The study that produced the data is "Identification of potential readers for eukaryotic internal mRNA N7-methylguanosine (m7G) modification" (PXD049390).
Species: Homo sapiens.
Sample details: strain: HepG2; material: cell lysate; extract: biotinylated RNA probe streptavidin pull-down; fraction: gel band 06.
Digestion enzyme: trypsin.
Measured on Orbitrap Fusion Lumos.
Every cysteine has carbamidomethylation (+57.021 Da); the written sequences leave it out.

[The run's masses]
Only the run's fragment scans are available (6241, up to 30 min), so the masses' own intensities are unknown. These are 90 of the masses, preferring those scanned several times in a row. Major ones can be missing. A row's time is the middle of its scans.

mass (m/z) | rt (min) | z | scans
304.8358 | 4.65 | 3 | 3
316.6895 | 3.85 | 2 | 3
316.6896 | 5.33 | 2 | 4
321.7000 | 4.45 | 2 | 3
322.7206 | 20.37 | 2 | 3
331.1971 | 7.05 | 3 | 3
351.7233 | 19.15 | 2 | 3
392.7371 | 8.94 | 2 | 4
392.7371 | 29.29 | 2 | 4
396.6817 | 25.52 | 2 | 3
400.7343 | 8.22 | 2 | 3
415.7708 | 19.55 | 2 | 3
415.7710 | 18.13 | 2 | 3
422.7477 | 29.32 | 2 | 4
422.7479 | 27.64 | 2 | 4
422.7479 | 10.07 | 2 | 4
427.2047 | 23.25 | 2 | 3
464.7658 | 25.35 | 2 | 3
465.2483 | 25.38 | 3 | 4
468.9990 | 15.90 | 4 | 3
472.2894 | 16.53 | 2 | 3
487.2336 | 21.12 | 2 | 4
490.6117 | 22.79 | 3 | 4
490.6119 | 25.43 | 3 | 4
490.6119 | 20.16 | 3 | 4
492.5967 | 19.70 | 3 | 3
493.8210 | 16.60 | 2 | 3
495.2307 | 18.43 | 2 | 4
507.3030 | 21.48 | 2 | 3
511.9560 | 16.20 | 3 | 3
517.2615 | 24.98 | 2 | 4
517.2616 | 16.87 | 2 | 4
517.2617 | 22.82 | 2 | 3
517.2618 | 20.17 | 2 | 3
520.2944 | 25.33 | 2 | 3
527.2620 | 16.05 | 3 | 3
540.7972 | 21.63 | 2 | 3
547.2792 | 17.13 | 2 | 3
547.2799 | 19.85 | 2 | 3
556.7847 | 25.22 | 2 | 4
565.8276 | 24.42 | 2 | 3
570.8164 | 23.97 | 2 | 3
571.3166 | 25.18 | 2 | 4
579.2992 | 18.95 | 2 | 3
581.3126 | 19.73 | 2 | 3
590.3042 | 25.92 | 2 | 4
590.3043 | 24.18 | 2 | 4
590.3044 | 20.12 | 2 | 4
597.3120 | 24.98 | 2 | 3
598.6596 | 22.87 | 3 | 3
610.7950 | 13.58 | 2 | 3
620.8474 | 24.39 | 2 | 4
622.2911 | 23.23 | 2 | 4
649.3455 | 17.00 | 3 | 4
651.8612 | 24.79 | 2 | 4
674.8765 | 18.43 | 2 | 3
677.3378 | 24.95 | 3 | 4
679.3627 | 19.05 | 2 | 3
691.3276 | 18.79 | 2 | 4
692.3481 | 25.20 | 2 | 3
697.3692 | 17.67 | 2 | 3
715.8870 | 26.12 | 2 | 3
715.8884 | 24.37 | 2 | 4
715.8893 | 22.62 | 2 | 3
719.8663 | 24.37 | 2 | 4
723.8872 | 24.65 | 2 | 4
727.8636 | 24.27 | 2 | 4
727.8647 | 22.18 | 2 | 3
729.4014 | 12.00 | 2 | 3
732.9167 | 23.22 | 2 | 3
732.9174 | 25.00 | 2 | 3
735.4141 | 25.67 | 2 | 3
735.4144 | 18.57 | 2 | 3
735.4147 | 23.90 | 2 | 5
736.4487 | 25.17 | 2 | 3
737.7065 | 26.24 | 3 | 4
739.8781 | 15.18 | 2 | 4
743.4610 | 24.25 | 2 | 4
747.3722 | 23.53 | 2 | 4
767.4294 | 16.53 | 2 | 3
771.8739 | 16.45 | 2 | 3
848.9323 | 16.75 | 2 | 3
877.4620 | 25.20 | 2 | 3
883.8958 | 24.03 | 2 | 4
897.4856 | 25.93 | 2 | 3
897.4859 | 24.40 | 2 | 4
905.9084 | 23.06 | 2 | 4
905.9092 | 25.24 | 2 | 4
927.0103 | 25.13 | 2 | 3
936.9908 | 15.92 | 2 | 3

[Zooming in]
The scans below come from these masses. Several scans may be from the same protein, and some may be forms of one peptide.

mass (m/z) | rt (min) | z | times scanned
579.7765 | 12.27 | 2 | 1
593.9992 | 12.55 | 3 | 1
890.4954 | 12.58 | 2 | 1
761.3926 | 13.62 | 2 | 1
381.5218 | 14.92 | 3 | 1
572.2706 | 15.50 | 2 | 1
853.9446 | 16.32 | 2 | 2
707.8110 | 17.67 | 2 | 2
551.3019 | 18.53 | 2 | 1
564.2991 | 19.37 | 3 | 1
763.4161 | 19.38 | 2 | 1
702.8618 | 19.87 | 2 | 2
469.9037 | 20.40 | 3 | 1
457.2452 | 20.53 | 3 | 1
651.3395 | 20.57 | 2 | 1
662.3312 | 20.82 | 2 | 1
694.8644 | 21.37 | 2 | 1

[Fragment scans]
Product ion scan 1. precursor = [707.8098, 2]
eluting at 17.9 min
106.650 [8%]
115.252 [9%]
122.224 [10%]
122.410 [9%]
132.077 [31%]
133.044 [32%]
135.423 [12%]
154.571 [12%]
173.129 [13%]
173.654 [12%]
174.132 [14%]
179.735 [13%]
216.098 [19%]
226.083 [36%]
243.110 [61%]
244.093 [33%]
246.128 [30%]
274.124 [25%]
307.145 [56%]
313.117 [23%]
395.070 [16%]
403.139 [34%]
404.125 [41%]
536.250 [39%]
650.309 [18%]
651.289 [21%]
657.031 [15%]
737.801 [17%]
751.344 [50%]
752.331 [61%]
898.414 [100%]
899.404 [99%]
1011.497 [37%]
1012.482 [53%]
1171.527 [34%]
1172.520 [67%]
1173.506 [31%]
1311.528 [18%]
Fragment assignments:
m/z 307.145: y2 +CK
m/z 536.250: y4 +TQ
m/z 651.289: y5 +N(deam)
m/z 752.331: y6 +T
m/z 899.404: y7 +F
m/z 1012.482: y8 +L
m/z 1172.520: y9 +C
m/z 243.110: b2 +NQ
m/z 403.139: b3 +C
m/z 226.083: b2-NH3
m/z 246.128: int CL-CO
m/z 274.124: int CL
m/z 133.044: imm. C(cam)
Sequences that fit:
* NQCLFTN(deam)TQCK - 90%
Source protein: Zinc finger protein 346 (ZNF346, Q9UL40)

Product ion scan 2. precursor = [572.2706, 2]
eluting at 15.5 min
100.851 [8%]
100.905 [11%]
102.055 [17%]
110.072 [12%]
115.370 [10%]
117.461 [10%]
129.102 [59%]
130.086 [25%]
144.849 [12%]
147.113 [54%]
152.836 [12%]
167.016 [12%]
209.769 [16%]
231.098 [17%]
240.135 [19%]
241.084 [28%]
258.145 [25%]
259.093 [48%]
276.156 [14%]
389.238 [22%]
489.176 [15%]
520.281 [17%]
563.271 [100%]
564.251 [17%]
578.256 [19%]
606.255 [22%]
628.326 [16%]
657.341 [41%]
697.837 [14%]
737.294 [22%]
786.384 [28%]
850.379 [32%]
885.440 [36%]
Fragment assignments:
m/z 147.113: y1 +K
m/z 276.156: y2 +Q(deam)
m/z 389.238: y3 +I
m/z 520.281: y4 +M
m/z 657.341: y5 +H
m/z 786.384: y6 +E
m/z 259.093: b2 +EE
m/z 129.102: y1-H2O
m/z 130.086: y1-NH3
m/z 258.145: y2-H2O
m/z 241.084: b2-H2O
m/z 606.255: b5-H2O
m/z 737.294: b6-H2O
m/z 850.379: b7-H2O
m/z 102.055: a1
m/z 231.098: a2
m/z 563.271: parent-H2O(2+)
m/z 110.072: imm. H
Sequences that fit:
* EEVEHMIQ(deam)K - 99%
Source protein: Zinc finger protein 346 (ZNF346, Q9UL40)

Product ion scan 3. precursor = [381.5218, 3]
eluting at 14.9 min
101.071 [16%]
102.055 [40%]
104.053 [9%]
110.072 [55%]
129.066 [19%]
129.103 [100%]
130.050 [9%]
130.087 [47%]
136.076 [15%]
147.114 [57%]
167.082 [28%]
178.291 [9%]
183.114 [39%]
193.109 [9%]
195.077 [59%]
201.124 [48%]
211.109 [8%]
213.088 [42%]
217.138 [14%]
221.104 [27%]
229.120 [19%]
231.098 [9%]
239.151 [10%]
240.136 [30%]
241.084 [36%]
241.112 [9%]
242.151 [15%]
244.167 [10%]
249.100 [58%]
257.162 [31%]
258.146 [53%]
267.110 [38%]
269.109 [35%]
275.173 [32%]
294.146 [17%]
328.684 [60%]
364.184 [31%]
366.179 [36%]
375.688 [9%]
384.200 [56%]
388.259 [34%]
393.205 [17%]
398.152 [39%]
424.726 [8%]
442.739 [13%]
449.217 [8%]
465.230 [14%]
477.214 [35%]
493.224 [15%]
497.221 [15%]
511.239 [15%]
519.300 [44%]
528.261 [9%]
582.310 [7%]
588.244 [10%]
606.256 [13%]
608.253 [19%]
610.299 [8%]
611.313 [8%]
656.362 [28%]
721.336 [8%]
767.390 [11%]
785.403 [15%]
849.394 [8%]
Relative to scan 2, this peptide measures about 0.98 Da lighter. Shared peaks include scan 2's y1. Moved by the same mass: scan 2's y2 to 275.173, y3 to 388.259, y4 to 519.300, y5 to 656.362, y6 to 785.403.
Fragment assignments:
m/z 147.114: y1 +K
m/z 275.173: y2 +Q
m/z 388.259: y3 +I
m/z 519.300: y4 +M
m/z 656.362: y5 +H
m/z 328.684: y5(2+)
m/z 785.403: y6 +E
m/z 393.205: y6(2+)
m/z 442.739: y7(2+) +V
m/z 129.103: y1-H2O
m/z 130.087: y1-NH3
m/z 257.162: y2-H2O
m/z 258.146: y2-NH3
m/z 767.390: y6-H2O
m/z 384.200: y6-H2O(2+)
m/z 241.084: b2-H2O
m/z 606.256: b5-H2O
m/z 102.055: a1
m/z 231.098: a2
m/z 366.179: int VEH
m/z 398.152: int EHM
m/z 497.221: int VEHM
m/z 511.239: int EHMI
m/z 101.071: imm. Q
m/z 104.053: imm. M
m/z 110.072: imm. H
Sequences that fit:
* EEVEHMIQK - 99%
Source protein: Zinc finger protein 346 (ZNF346, Q9UL40)

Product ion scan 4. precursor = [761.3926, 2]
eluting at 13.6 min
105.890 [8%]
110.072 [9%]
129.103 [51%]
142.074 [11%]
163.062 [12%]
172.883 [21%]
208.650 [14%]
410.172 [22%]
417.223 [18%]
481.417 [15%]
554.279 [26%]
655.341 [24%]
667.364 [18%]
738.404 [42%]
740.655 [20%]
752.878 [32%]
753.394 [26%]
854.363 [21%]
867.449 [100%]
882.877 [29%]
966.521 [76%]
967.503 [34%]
Fragment assignments:
m/z 417.223: y3 +QNR
m/z 554.279: y4 +H
m/z 667.364: y5 +L
m/z 738.404: y6 +A
m/z 867.449: y7 +E
m/z 966.521: y8 +V
m/z 655.341: b6
m/z 410.172: b4-H2O
m/z 752.878: parent-NH3(2+)
m/z 110.072: imm. H
Sequences that fit:
* (pyro)-QQSTKVEALHQNR - 99%
Source protein: Zinc finger protein 346 (ZNF346, Q9UL40)

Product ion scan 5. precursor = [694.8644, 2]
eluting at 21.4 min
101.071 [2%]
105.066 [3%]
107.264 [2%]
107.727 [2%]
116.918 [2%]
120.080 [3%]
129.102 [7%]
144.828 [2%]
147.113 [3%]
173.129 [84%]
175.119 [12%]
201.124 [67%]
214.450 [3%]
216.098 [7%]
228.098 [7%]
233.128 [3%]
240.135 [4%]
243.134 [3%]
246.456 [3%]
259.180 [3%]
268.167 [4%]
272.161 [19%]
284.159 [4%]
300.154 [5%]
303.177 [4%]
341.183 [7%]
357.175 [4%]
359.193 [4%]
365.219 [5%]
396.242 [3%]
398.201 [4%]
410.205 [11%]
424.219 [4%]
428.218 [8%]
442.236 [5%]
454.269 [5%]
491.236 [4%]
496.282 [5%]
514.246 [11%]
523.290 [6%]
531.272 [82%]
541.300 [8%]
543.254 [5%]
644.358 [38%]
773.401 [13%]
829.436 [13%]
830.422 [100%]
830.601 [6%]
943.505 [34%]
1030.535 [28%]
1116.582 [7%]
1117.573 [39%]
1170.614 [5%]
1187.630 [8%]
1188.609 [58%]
Fragment assignments:
m/z 175.119: y1 +R
m/z 303.177: y2 +Q
m/z 531.272: y4 +PM
m/z 644.358: y5 +I
m/z 773.401: y6 +Q(deam)
m/z 830.422: y7 +G
m/z 943.505: y8 +L
m/z 1030.535: y9 +S
m/z 1117.573: y10 +S
m/z 1188.609: y11 +A
m/z 201.124: b2 +TV
m/z 272.161: b3 +A
m/z 359.193: b4 +S
m/z 514.246: y4-NH3
m/z 341.183: b4-H2O
m/z 428.218: b5-H2O
m/z 541.300: b6-H2O
m/z 173.129: a2
m/z 243.134: int Q(deam)I
m/z 300.154: int LGQ(deam)
m/z 101.071: imm. Q
Sequences that fit:
* TVASSLGQ(deam)IPMQR - 99%
Source protein: Zinc finger protein 346 (ZNF346, Q9UL40)

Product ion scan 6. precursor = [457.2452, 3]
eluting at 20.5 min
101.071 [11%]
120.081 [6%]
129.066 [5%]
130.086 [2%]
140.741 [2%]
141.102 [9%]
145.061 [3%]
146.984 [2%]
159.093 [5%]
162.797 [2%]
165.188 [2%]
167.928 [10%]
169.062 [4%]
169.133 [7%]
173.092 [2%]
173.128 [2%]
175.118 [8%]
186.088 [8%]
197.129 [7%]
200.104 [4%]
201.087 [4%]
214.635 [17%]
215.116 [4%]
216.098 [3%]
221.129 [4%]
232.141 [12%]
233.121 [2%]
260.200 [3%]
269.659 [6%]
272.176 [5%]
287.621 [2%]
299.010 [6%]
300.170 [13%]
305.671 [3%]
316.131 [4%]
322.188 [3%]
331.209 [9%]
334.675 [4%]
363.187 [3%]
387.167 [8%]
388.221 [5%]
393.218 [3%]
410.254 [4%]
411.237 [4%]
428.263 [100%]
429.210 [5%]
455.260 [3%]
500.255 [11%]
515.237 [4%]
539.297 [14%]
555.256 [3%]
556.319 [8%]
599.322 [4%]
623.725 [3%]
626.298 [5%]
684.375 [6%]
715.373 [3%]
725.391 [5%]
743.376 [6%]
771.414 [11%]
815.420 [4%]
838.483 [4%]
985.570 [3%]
Fragment assignments:
m/z 175.118: y1 +R
m/z 232.141: y2 +G
m/z 331.209: y3 +V
m/z 428.263: y4 +P
m/z 214.635: y4(2+)
m/z 556.319: y5 +Q
m/z 684.375: y7 +GA
m/z 771.414: y8 +S
m/z 300.170: b2 +LW
m/z 429.210: b3 +E
m/z 500.255: b4 +A
m/z 599.322: b5 +V
m/z 743.376: b7 +SG
m/z 215.116: y2-NH3
m/z 410.254: y4-H2O
m/z 411.237: y4-NH3
m/z 539.297: y5-NH3
m/z 305.671: y6-NH3(2+)
m/z 272.176: a2
m/z 715.373: a7
m/z 129.066: int GA
m/z 145.061: int SG
m/z 169.133: int PV-CO
m/z 173.092: int EA-CO
m/z 197.129: int PV
m/z 200.104: int AQ
m/z 201.087: int EA
m/z 216.098: int SGA
m/z 316.131: int WE
m/z 387.167: int WEA
m/z 101.071: imm. Q
m/z 159.093: imm. W
Sequences that fit:
* LWEAVSGAQPVGR - 99%
Source protein: Zinc finger protein 346 (ZNF346, Q9UL40)

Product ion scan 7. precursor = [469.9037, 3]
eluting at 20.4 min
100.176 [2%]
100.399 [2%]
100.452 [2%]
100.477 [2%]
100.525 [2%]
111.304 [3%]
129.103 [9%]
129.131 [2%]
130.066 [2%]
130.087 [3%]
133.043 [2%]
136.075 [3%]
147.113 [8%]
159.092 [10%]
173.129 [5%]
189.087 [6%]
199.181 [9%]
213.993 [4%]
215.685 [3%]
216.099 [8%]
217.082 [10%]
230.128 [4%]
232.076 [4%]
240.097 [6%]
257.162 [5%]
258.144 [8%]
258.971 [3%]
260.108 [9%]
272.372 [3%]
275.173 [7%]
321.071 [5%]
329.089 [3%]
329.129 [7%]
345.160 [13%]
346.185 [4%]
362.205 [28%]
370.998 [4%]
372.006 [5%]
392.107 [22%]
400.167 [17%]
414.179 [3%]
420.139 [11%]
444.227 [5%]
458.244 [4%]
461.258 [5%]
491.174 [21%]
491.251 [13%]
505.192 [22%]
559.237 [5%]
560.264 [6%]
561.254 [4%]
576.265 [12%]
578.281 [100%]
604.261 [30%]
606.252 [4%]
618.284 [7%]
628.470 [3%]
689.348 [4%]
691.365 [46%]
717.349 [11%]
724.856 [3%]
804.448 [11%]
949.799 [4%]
Fragment assignments:
m/z 147.113: y1 +K
m/z 275.173: y2 +Q
m/z 362.205: y3 +S
m/z 491.251: y4 +E
m/z 578.281: y5 +S
m/z 691.365: y6 +I
m/z 346.185: y6(2+)
m/z 804.448: y7 +L
m/z 260.108: b2 +VC
m/z 420.139: b3 +C
m/z 491.174: b4 +A
m/z 604.261: b5 +L
m/z 717.349: b6 +L
m/z 129.103: y1-H2O
m/z 130.087: y1-NH3
m/z 257.162: y2-H2O
m/z 258.144: y2-NH3
m/z 560.264: y5-H2O
m/z 561.254: y5-NH3
m/z 576.265: a5
m/z 689.348: a6
m/z 189.087: int SE-CO
m/z 216.099: int SQ
m/z 217.082: int SE
m/z 232.076: int CA
m/z 321.071: int CC
m/z 345.160: int CAL
m/z 392.107: int CCA
m/z 458.244: int CALL
m/z 505.192: int CCAL
m/z 133.043: imm. C(cam)
Sequences that fit:
* VCCALLISESQK - 99%
Source protein: Zinc finger protein 346 (ZNF346, Q9UL40)

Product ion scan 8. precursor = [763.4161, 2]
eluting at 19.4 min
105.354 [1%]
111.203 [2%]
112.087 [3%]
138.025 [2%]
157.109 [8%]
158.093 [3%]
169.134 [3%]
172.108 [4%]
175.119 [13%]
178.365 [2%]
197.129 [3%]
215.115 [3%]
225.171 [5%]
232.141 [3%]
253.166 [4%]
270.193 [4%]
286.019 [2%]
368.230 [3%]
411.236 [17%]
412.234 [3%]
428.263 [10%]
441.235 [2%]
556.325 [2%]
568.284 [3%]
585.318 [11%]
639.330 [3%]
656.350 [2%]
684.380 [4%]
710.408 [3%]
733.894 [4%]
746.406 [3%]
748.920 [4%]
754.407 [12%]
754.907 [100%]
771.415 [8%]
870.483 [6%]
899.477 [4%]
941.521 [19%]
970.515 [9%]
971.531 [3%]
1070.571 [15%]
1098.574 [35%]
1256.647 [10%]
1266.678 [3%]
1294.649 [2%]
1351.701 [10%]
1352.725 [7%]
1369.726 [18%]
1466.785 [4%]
Against scan 6, the neutral mass is about 156.10 Da heavier. Recurring here: scan 6's y1, y2, y4, y5, y7 and y8. Shifted by that mass: that scan's b3 to 585.318 (b4 here), b4 to 656.350 (b5 here), b7 to 899.477 (b8 here).
Fragment assignments:
m/z 175.119: y1 +R
m/z 232.141: y2 +G
m/z 428.263: y4 +PV
m/z 556.325: y5 +Q
m/z 684.380: y7 +GA
m/z 771.415: y8 +S
m/z 870.483: y9 +V
m/z 941.521: y10 +A
m/z 1070.571: y11 +E
m/z 1256.647: y12 +W
m/z 1369.726: y13 +L
m/z 270.193: b2 +RL
m/z 585.318: b4 +WE
m/z 656.350: b5 +A
m/z 899.477: b8 +VSG
m/z 970.515: b9 +A
m/z 1098.574: b10 +Q
m/z 1351.701: b13 +PVG
m/z 157.109: y1-H2O
m/z 158.093: y1-NH3
m/z 215.115: y2-NH3
m/z 411.236: y4-NH3
m/z 253.166: b2-NH3
m/z 568.284: b4-NH3
m/z 639.330: b5-NH3
m/z 441.235: b8-H2O(2+)
m/z 754.407: parent-H2O(2+)
m/z 754.907: parent-NH3(2+)
m/z 169.134: int PV-CO
m/z 197.129: int PV
m/z 112.087: imm. R-NH3
Sequences that fit:
* RLWEAVSGAQPVGR - 99%
Source protein: Zinc finger protein 346 (ZNF346, Q9UL40)

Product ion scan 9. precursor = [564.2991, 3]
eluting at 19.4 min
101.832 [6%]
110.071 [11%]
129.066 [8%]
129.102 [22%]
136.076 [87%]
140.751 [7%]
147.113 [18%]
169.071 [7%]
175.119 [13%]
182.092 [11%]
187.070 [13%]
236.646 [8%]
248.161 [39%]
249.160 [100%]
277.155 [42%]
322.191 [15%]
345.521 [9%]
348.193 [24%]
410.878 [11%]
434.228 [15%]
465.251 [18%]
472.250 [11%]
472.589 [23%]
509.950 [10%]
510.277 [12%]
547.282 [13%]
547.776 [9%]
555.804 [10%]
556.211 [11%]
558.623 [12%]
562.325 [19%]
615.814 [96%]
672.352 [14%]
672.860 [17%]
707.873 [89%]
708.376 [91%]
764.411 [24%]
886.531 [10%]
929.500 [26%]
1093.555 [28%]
Fragment assignments:
m/z 147.113: y1 +K
m/z 248.161: y2 +T
m/z 434.228: y4 +GE
m/z 562.325: y5 +K
m/z 1093.555: y10
m/z 547.282: y10(2+)
m/z 615.814: y11(2+) +H
m/z 672.352: y12(2+) +I
m/z 707.873: y13(2+) +A
m/z 472.250: y13(3+)
m/z 764.411: y14(2+) +L
m/z 277.155: b2 +YL
m/z 348.193: b3 +A
m/z 129.102: y1-H2O
m/z 249.160: a2
m/z 558.623: parent-NH3(3+)
m/z 187.070: int GE
m/z 322.191: int AIH
m/z 110.071: imm. H
m/z 136.076: imm. Y
m/z 672.860: y12(2+)+i
m/z 708.376: y13(2+)+i
Sequences that fit:
* YLAIHGMETLKGETK - 99%
Source protein: Zinc finger protein 346 (ZNF346, Q9UL40)

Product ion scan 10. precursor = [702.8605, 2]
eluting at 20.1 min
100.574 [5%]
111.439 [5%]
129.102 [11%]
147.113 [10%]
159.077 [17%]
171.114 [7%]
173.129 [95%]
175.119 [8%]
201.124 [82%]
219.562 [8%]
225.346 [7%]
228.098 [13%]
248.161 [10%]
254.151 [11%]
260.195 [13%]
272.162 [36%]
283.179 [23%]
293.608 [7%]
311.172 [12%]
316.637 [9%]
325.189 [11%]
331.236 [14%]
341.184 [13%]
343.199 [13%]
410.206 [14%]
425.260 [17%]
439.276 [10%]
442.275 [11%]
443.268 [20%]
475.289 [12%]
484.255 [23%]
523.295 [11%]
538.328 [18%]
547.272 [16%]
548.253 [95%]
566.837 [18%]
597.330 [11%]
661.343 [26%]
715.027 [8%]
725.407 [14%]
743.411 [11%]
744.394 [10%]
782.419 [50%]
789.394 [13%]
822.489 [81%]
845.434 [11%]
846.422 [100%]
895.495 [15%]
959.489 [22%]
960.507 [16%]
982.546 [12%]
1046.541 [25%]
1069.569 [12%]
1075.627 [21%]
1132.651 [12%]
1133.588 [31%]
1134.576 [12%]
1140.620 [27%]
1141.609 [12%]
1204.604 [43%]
Against scan 5, this peptide measures about 15.99 Da heavier. Shared peaks include that scan's b2, b3 and y1. Shifted by that mass: scan 5's y6 to 789.394, y7 to 846.422, y8 to 959.489, y9 to 1046.541, y11 to 1204.604.
Fragment assignments:
m/z 175.119: y1 +R
m/z 548.253: y4 +PM(ox)Q(deam)
m/z 661.343: y5 +I
m/z 789.394: y6 +Q
m/z 846.422: y7 +G
m/z 959.489: y8 +L
m/z 1046.541: y9 +S
m/z 1204.604: y11 +AS
m/z 201.124: b2 +TV
m/z 272.162: b3 +A
m/z 744.394: b8
m/z 484.255: y4-CH4SO
m/z 782.419: y7-CH4SO
m/z 1069.569: y10-CH4SO
m/z 254.151: b3-H2O
m/z 341.184: b4-H2O
m/z 173.129: a2
m/z 159.077: int AS
m/z 171.114: int VA
Sequences that fit:
* TVASSLGQIPM(ox)Q(deam)R - 95%
Source protein: Zinc finger protein 346 (ZNF346, Q9UL40)

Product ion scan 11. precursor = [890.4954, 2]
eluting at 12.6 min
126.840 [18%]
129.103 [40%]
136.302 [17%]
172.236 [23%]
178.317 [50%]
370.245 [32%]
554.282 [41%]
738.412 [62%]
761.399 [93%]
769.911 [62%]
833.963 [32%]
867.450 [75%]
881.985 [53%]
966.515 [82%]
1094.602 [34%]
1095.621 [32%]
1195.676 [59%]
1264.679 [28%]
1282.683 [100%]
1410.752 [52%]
Relative to scan 4, the neutral mass is about 258.21 Da heavier. Shared peaks include that scan's y4, y6, y7 and y8.
Fragment assignments:
m/z 554.282: y4
m/z 738.412: y6 +AL
m/z 867.450: y7 +E
m/z 966.515: y8 +V
m/z 1094.602: y9 +K
m/z 1195.676: y10 +T
m/z 1282.683: y11 +S
m/z 1410.752: y12 +Q
m/z 769.911: y13(2+) +Q
m/z 833.963: y14(2+) +K
m/z 370.245: b3 +LKQ
m/z 1264.679: y11-H2O
m/z 761.399: y13-NH3(2+)
m/z 1095.621: b10-H2O
m/z 881.985: parent-NH3(2+)
Sequences that fit:
* LKQQSTKVEALHQNR - 99%
Source protein: Zinc finger protein 346 (ZNF346, Q9UL40)

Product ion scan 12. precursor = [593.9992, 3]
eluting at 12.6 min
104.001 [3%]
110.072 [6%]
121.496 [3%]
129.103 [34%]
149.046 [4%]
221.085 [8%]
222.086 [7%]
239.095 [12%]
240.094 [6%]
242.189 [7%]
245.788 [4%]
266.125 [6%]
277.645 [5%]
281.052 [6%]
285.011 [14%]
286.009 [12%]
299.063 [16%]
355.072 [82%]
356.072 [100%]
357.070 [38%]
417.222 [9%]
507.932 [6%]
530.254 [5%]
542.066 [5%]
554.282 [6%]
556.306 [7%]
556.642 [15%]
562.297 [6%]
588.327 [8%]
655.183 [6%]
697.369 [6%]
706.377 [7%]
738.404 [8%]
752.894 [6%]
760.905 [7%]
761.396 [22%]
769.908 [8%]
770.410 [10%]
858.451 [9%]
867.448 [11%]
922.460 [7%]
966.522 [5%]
Same neutral mass as scan 11, at another charge and at about the same time. Shared peaks include scan 11's y4, y6, y7, y8 and y13(2+).
Fragment assignments:
m/z 417.222: y3 +QNR
m/z 554.282: y4 +H
m/z 277.645: y4(2+)
m/z 738.404: y6 +AL
m/z 867.448: y7 +E
m/z 966.522: y8 +V
m/z 769.908: y13(2+)
m/z 556.306: y14(3+) +K
m/z 242.189: b2 +LK
m/z 697.369: y12-NH3(2+)
m/z 760.905: y13-H2O(2+)
m/z 761.396: y13-NH3(2+)
m/z 588.327: parent-NH3(3+)
m/z 110.072: imm. H
m/z 770.410: y13(2+)+i
Sequences that fit:
* LKQQSTKVEALHQNR - 90%
Source protein: Zinc finger protein 346 (ZNF346, Q9UL40)

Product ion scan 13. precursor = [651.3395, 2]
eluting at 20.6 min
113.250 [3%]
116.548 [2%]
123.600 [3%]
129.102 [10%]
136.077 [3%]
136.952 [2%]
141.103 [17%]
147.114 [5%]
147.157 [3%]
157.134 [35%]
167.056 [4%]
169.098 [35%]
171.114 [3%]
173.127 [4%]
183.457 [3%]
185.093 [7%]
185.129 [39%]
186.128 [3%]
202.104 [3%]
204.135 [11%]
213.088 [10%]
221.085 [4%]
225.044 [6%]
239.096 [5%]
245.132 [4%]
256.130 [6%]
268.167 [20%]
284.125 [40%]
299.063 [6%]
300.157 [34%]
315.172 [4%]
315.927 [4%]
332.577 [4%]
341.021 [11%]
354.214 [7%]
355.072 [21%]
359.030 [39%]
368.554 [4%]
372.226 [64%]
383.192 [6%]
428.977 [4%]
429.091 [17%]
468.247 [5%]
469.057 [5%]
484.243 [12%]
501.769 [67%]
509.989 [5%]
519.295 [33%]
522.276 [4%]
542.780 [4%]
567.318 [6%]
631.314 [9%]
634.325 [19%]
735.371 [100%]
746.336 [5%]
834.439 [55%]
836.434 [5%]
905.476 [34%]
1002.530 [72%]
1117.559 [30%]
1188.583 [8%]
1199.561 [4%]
Fragment assignments:
m/z 147.114: y1 +K
m/z 204.135: y2 +G
m/z 372.226: y4 +PA
m/z 519.295: y5 +F
m/z 634.325: y6 +D
m/z 735.371: y7 +T
m/z 834.439: y8 +V
m/z 905.476: y9 +A
m/z 1002.530: y10 +P
m/z 501.769: y10(2+)
m/z 1117.559: y11 +D
m/z 185.129: b2 +LA
m/z 300.157: b3 +D
m/z 468.247: b5 +PA
m/z 567.318: b6 +V
m/z 129.102: y1-H2O
m/z 354.214: y4-H2O
m/z 157.134: a2
m/z 141.103: int PA-CO
m/z 169.098: int PA
m/z 171.114: int AV
m/z 185.093: int DP-CO
m/z 213.088: int DP
m/z 268.167: int PAV
m/z 284.125: int ADP
m/z 383.192: int DPAV
m/z 484.243: int PAVTD
m/z 631.314: int PAVTDF
Sequences that fit:
* LADPAVTDFPAGK - 99%
Source protein: Zinc finger protein 346 (ZNF346, Q9UL40)

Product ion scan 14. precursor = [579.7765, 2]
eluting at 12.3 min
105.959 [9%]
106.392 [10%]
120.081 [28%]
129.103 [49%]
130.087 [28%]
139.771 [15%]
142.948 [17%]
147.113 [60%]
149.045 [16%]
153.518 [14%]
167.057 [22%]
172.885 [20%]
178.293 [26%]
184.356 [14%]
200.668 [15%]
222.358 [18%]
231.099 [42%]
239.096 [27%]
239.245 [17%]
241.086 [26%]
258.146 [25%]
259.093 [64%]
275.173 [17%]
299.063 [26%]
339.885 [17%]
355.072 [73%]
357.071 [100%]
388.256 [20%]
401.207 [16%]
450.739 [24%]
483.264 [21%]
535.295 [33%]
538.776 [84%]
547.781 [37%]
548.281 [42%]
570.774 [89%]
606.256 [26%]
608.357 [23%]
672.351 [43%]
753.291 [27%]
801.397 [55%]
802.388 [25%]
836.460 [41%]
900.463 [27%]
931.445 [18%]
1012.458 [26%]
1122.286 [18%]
Relative to scan 3, this peptide measures about 15.99 Da heavier. The peaks in common include that scan's y1, y2 and y3. Shifted by that mass, divided by the ion's charge: scan 3's y4 to 535.295, y5 to 672.351, y6 to 801.397, y6(2+) to 401.207, y7(2+) to 450.739.
Fragment assignments:
m/z 147.113: y1 +K
m/z 275.173: y2 +Q
m/z 388.256: y3 +I
m/z 535.295: y4 +M(ox)
m/z 672.351: y5 +H
m/z 801.397: y6 +E
m/z 401.207: y6(2+)
m/z 900.463: y7 +V
m/z 450.739: y7(2+)
m/z 259.093: b2 +EE
m/z 1012.458: b8
m/z 129.103: y1-H2O
m/z 130.087: y1-NH3
m/z 258.146: y2-NH3
m/z 608.357: y5-CH4SO
m/z 241.086: b2-H2O
m/z 606.256: b5-H2O
m/z 753.291: b6-H2O
m/z 231.099: a2
m/z 547.781: parent-CH4SO(2+)
m/z 570.774: parent-H2O(2+)
m/z 548.281: parent-CH4SO(2+)+i
Sequences that fit:
* EEVEHM(ox)IQK - 99%
Source protein: Zinc finger protein 346 (ZNF346, Q9UL40)

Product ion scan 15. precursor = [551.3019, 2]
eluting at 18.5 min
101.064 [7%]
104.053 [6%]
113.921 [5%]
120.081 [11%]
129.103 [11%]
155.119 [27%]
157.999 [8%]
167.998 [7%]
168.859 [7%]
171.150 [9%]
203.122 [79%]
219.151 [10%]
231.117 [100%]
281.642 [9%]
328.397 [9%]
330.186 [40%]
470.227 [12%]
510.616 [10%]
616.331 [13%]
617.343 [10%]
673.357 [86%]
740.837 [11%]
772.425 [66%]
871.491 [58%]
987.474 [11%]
Fragment assignments:
m/z 616.331: y6
m/z 673.357: y7 +G
m/z 772.425: y8 +V
m/z 871.491: y9 +V
m/z 231.117: b2 +VM
m/z 330.186: b3 +V
m/z 129.103: y1-H2O
m/z 203.122: a2
m/z 470.227: int PTDVG
m/z 104.053: imm. M
Sequences that fit:
* VMVVGPTDVGK - 90%
Source protein: Polyribonucleotide 5'-hydroxyl-kinase Clp1 (CLP1, Q92989)

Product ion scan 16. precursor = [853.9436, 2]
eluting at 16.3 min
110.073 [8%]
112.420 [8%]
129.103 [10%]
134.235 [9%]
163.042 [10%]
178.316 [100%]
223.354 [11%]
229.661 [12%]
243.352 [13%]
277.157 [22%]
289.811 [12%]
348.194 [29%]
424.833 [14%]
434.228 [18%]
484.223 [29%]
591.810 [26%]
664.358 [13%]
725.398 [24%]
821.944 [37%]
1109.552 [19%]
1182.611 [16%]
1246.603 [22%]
Compared with scan 9, the neutral mass is about 16.00 Da heavier. Shared peaks include scan 9's b2, b3 and y4. Moved by the same mass: scan 9's y10 to 1109.552.
Fragment assignments:
m/z 434.228: y4
m/z 1109.552: y10
m/z 277.157: b2 +YL
m/z 348.194: b3 +A
m/z 129.103: y1-H2O
m/z 821.944: parent-CH4SO(2+)
m/z 110.073: imm. H
Sequences that fit:
* YLAIHGM(ox)ETLKGETK - 90%
Source protein: Zinc finger protein 346 (ZNF346, Q9UL40)

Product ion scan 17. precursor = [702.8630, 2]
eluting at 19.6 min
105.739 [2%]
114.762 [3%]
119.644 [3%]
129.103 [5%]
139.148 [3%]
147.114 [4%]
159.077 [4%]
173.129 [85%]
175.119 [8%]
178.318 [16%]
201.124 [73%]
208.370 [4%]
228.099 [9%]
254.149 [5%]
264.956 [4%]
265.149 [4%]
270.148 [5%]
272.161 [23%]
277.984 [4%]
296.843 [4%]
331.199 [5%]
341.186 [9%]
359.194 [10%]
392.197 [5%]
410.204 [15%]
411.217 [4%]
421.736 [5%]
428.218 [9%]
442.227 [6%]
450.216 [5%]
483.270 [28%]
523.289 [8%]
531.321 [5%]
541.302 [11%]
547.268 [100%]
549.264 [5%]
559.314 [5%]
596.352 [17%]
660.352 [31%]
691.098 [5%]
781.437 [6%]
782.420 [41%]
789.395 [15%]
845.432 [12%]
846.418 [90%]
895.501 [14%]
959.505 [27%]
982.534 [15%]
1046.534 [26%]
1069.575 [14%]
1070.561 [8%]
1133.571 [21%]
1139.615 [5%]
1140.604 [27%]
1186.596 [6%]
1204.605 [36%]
The same precursor as scan 10 and at about the same time. A modification may sit on another residue here, which would move the fragments between the two sites. Recurring here: that scan's b2, b3, y1, y6, y7, y8, y9 and y11.
Fragment assignments:
m/z 175.119: y1 +R
m/z 450.216: y3 +M(ox)Q
m/z 547.268: y4 +P
m/z 660.352: y5 +I
m/z 789.395: y6 +Q(deam)
m/z 846.418: y7 +G
m/z 959.505: y8 +L
m/z 1046.534: y9 +S
m/z 1133.571: y10 +S
m/z 1204.605: y11 +A
m/z 201.124: b2 +TV
m/z 272.161: b3 +A
m/z 359.194: b4 +S
m/z 559.314: b6 +SL
m/z 483.270: y4-CH4SO
m/z 596.352: y5-CH4SO
m/z 782.420: y7-CH4SO
m/z 895.501: y8-CH4SO
m/z 982.534: y9-CH4SO
m/z 1069.575: y10-CH4SO
m/z 1140.604: y11-CH4SO
m/z 1186.596: y11-H2O
m/z 254.149: b3-H2O
m/z 341.186: b4-H2O
m/z 428.218: b5-H2O
m/z 541.302: b6-H2O
m/z 173.129: a2
m/z 331.199: a4
m/z 159.077: int AS
Sequences that fit:
* TVASSLGQ(deam)IPM(ox)QR - 99%
Source protein: Zinc finger protein 346 (ZNF346, Q9UL40)

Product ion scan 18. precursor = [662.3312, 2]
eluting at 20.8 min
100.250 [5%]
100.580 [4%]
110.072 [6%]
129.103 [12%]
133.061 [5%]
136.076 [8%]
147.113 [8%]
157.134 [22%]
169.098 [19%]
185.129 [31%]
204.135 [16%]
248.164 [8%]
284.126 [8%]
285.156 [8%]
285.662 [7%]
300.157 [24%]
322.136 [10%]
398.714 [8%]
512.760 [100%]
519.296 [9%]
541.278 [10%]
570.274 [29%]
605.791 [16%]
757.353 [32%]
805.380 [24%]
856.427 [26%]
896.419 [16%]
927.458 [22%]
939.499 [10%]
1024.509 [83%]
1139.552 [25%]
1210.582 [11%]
Compared with scan 13, the neutral mass is about 21.98 Da heavier. The peaks in common include that scan's b2, b3, y1, y2 and y5. Shifted by that mass, divided by the ion's charge: that scan's y7 to 757.353, y8 to 856.427, y9 to 927.458, y10 to 1024.509, y10(2+) to 512.760.
Fragment assignments:
m/z 147.113: y1 +K
m/z 204.135: y2 +G
m/z 519.296: y5 +FPA
m/z 757.353: y7 +TD(na)
m/z 856.427: y8 +V
m/z 927.458: y9 +A
m/z 1024.509: y10 +P
m/z 512.760: y10(2+)
m/z 570.274: y11(2+) +D
m/z 1210.582: y12 +A
m/z 605.791: y12(2+)
m/z 185.129: b2 +LA
m/z 300.157: b3 +D
m/z 805.380: b8
m/z 129.103: y1-H2O
m/z 157.134: a2
m/z 169.098: int PA
m/z 284.126: int ADP
Sequences that fit:
* LADPAVTDFPAGK, carrying a sodium ion in place of a proton (+21.982 Da) at an undetermined site - 90%
Source protein: Zinc finger protein 346 (ZNF346, Q9UL40)

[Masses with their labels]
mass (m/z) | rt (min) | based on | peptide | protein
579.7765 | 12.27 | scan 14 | EEVEHM(ox)IQK | ZNF346
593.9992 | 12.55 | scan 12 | LKQQSTKVEALHQNR | ZNF346
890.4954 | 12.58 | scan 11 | LKQQSTKVEALHQNR | ZNF346
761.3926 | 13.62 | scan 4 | (pyro)-QQSTKVEALHQNR | ZNF346
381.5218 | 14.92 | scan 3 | EEVEHMIQK | ZNF346
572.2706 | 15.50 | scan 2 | EEVEHMIQ(deam)K | ZNF346
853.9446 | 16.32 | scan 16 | YLAIHGM(ox)ETLKGETK | ZNF346
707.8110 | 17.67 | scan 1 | NQCLFTN(deam)TQCK | ZNF346
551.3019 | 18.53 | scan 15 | VMVVGPTDVGK | CLP1
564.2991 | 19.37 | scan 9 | YLAIHGMETLKGETK | ZNF346
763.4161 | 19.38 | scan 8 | RLWEAVSGAQPVGR | ZNF346
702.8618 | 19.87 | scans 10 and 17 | TVASSLGQ(deam)IPM(ox)QR | ZNF346
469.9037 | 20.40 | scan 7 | VCCALLISESQK | ZNF346
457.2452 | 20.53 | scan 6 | LWEAVSGAQPVGR | ZNF346
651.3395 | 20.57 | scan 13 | LADPAVTDFPAGK | ZNF346
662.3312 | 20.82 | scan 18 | LADPAVTDFPAGK + a sodium ion in place of a proton (+21.982 Da) (site open) | ZNF346
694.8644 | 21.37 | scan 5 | TVASSLGQ(deam)IPMQR | ZNF346

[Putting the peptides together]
- Scans 1, 2, 3, 4, 5, 6, 7, 8, 9, 10, 11, 12, 13, 14, 16, 17 and 18: 10 peptides of Zinc finger protein 346 (ZNF346, Q9UL40). These scans cover residues 43-88, 104-118, 164-178, 225-237 and 270-282 of its 294 residues.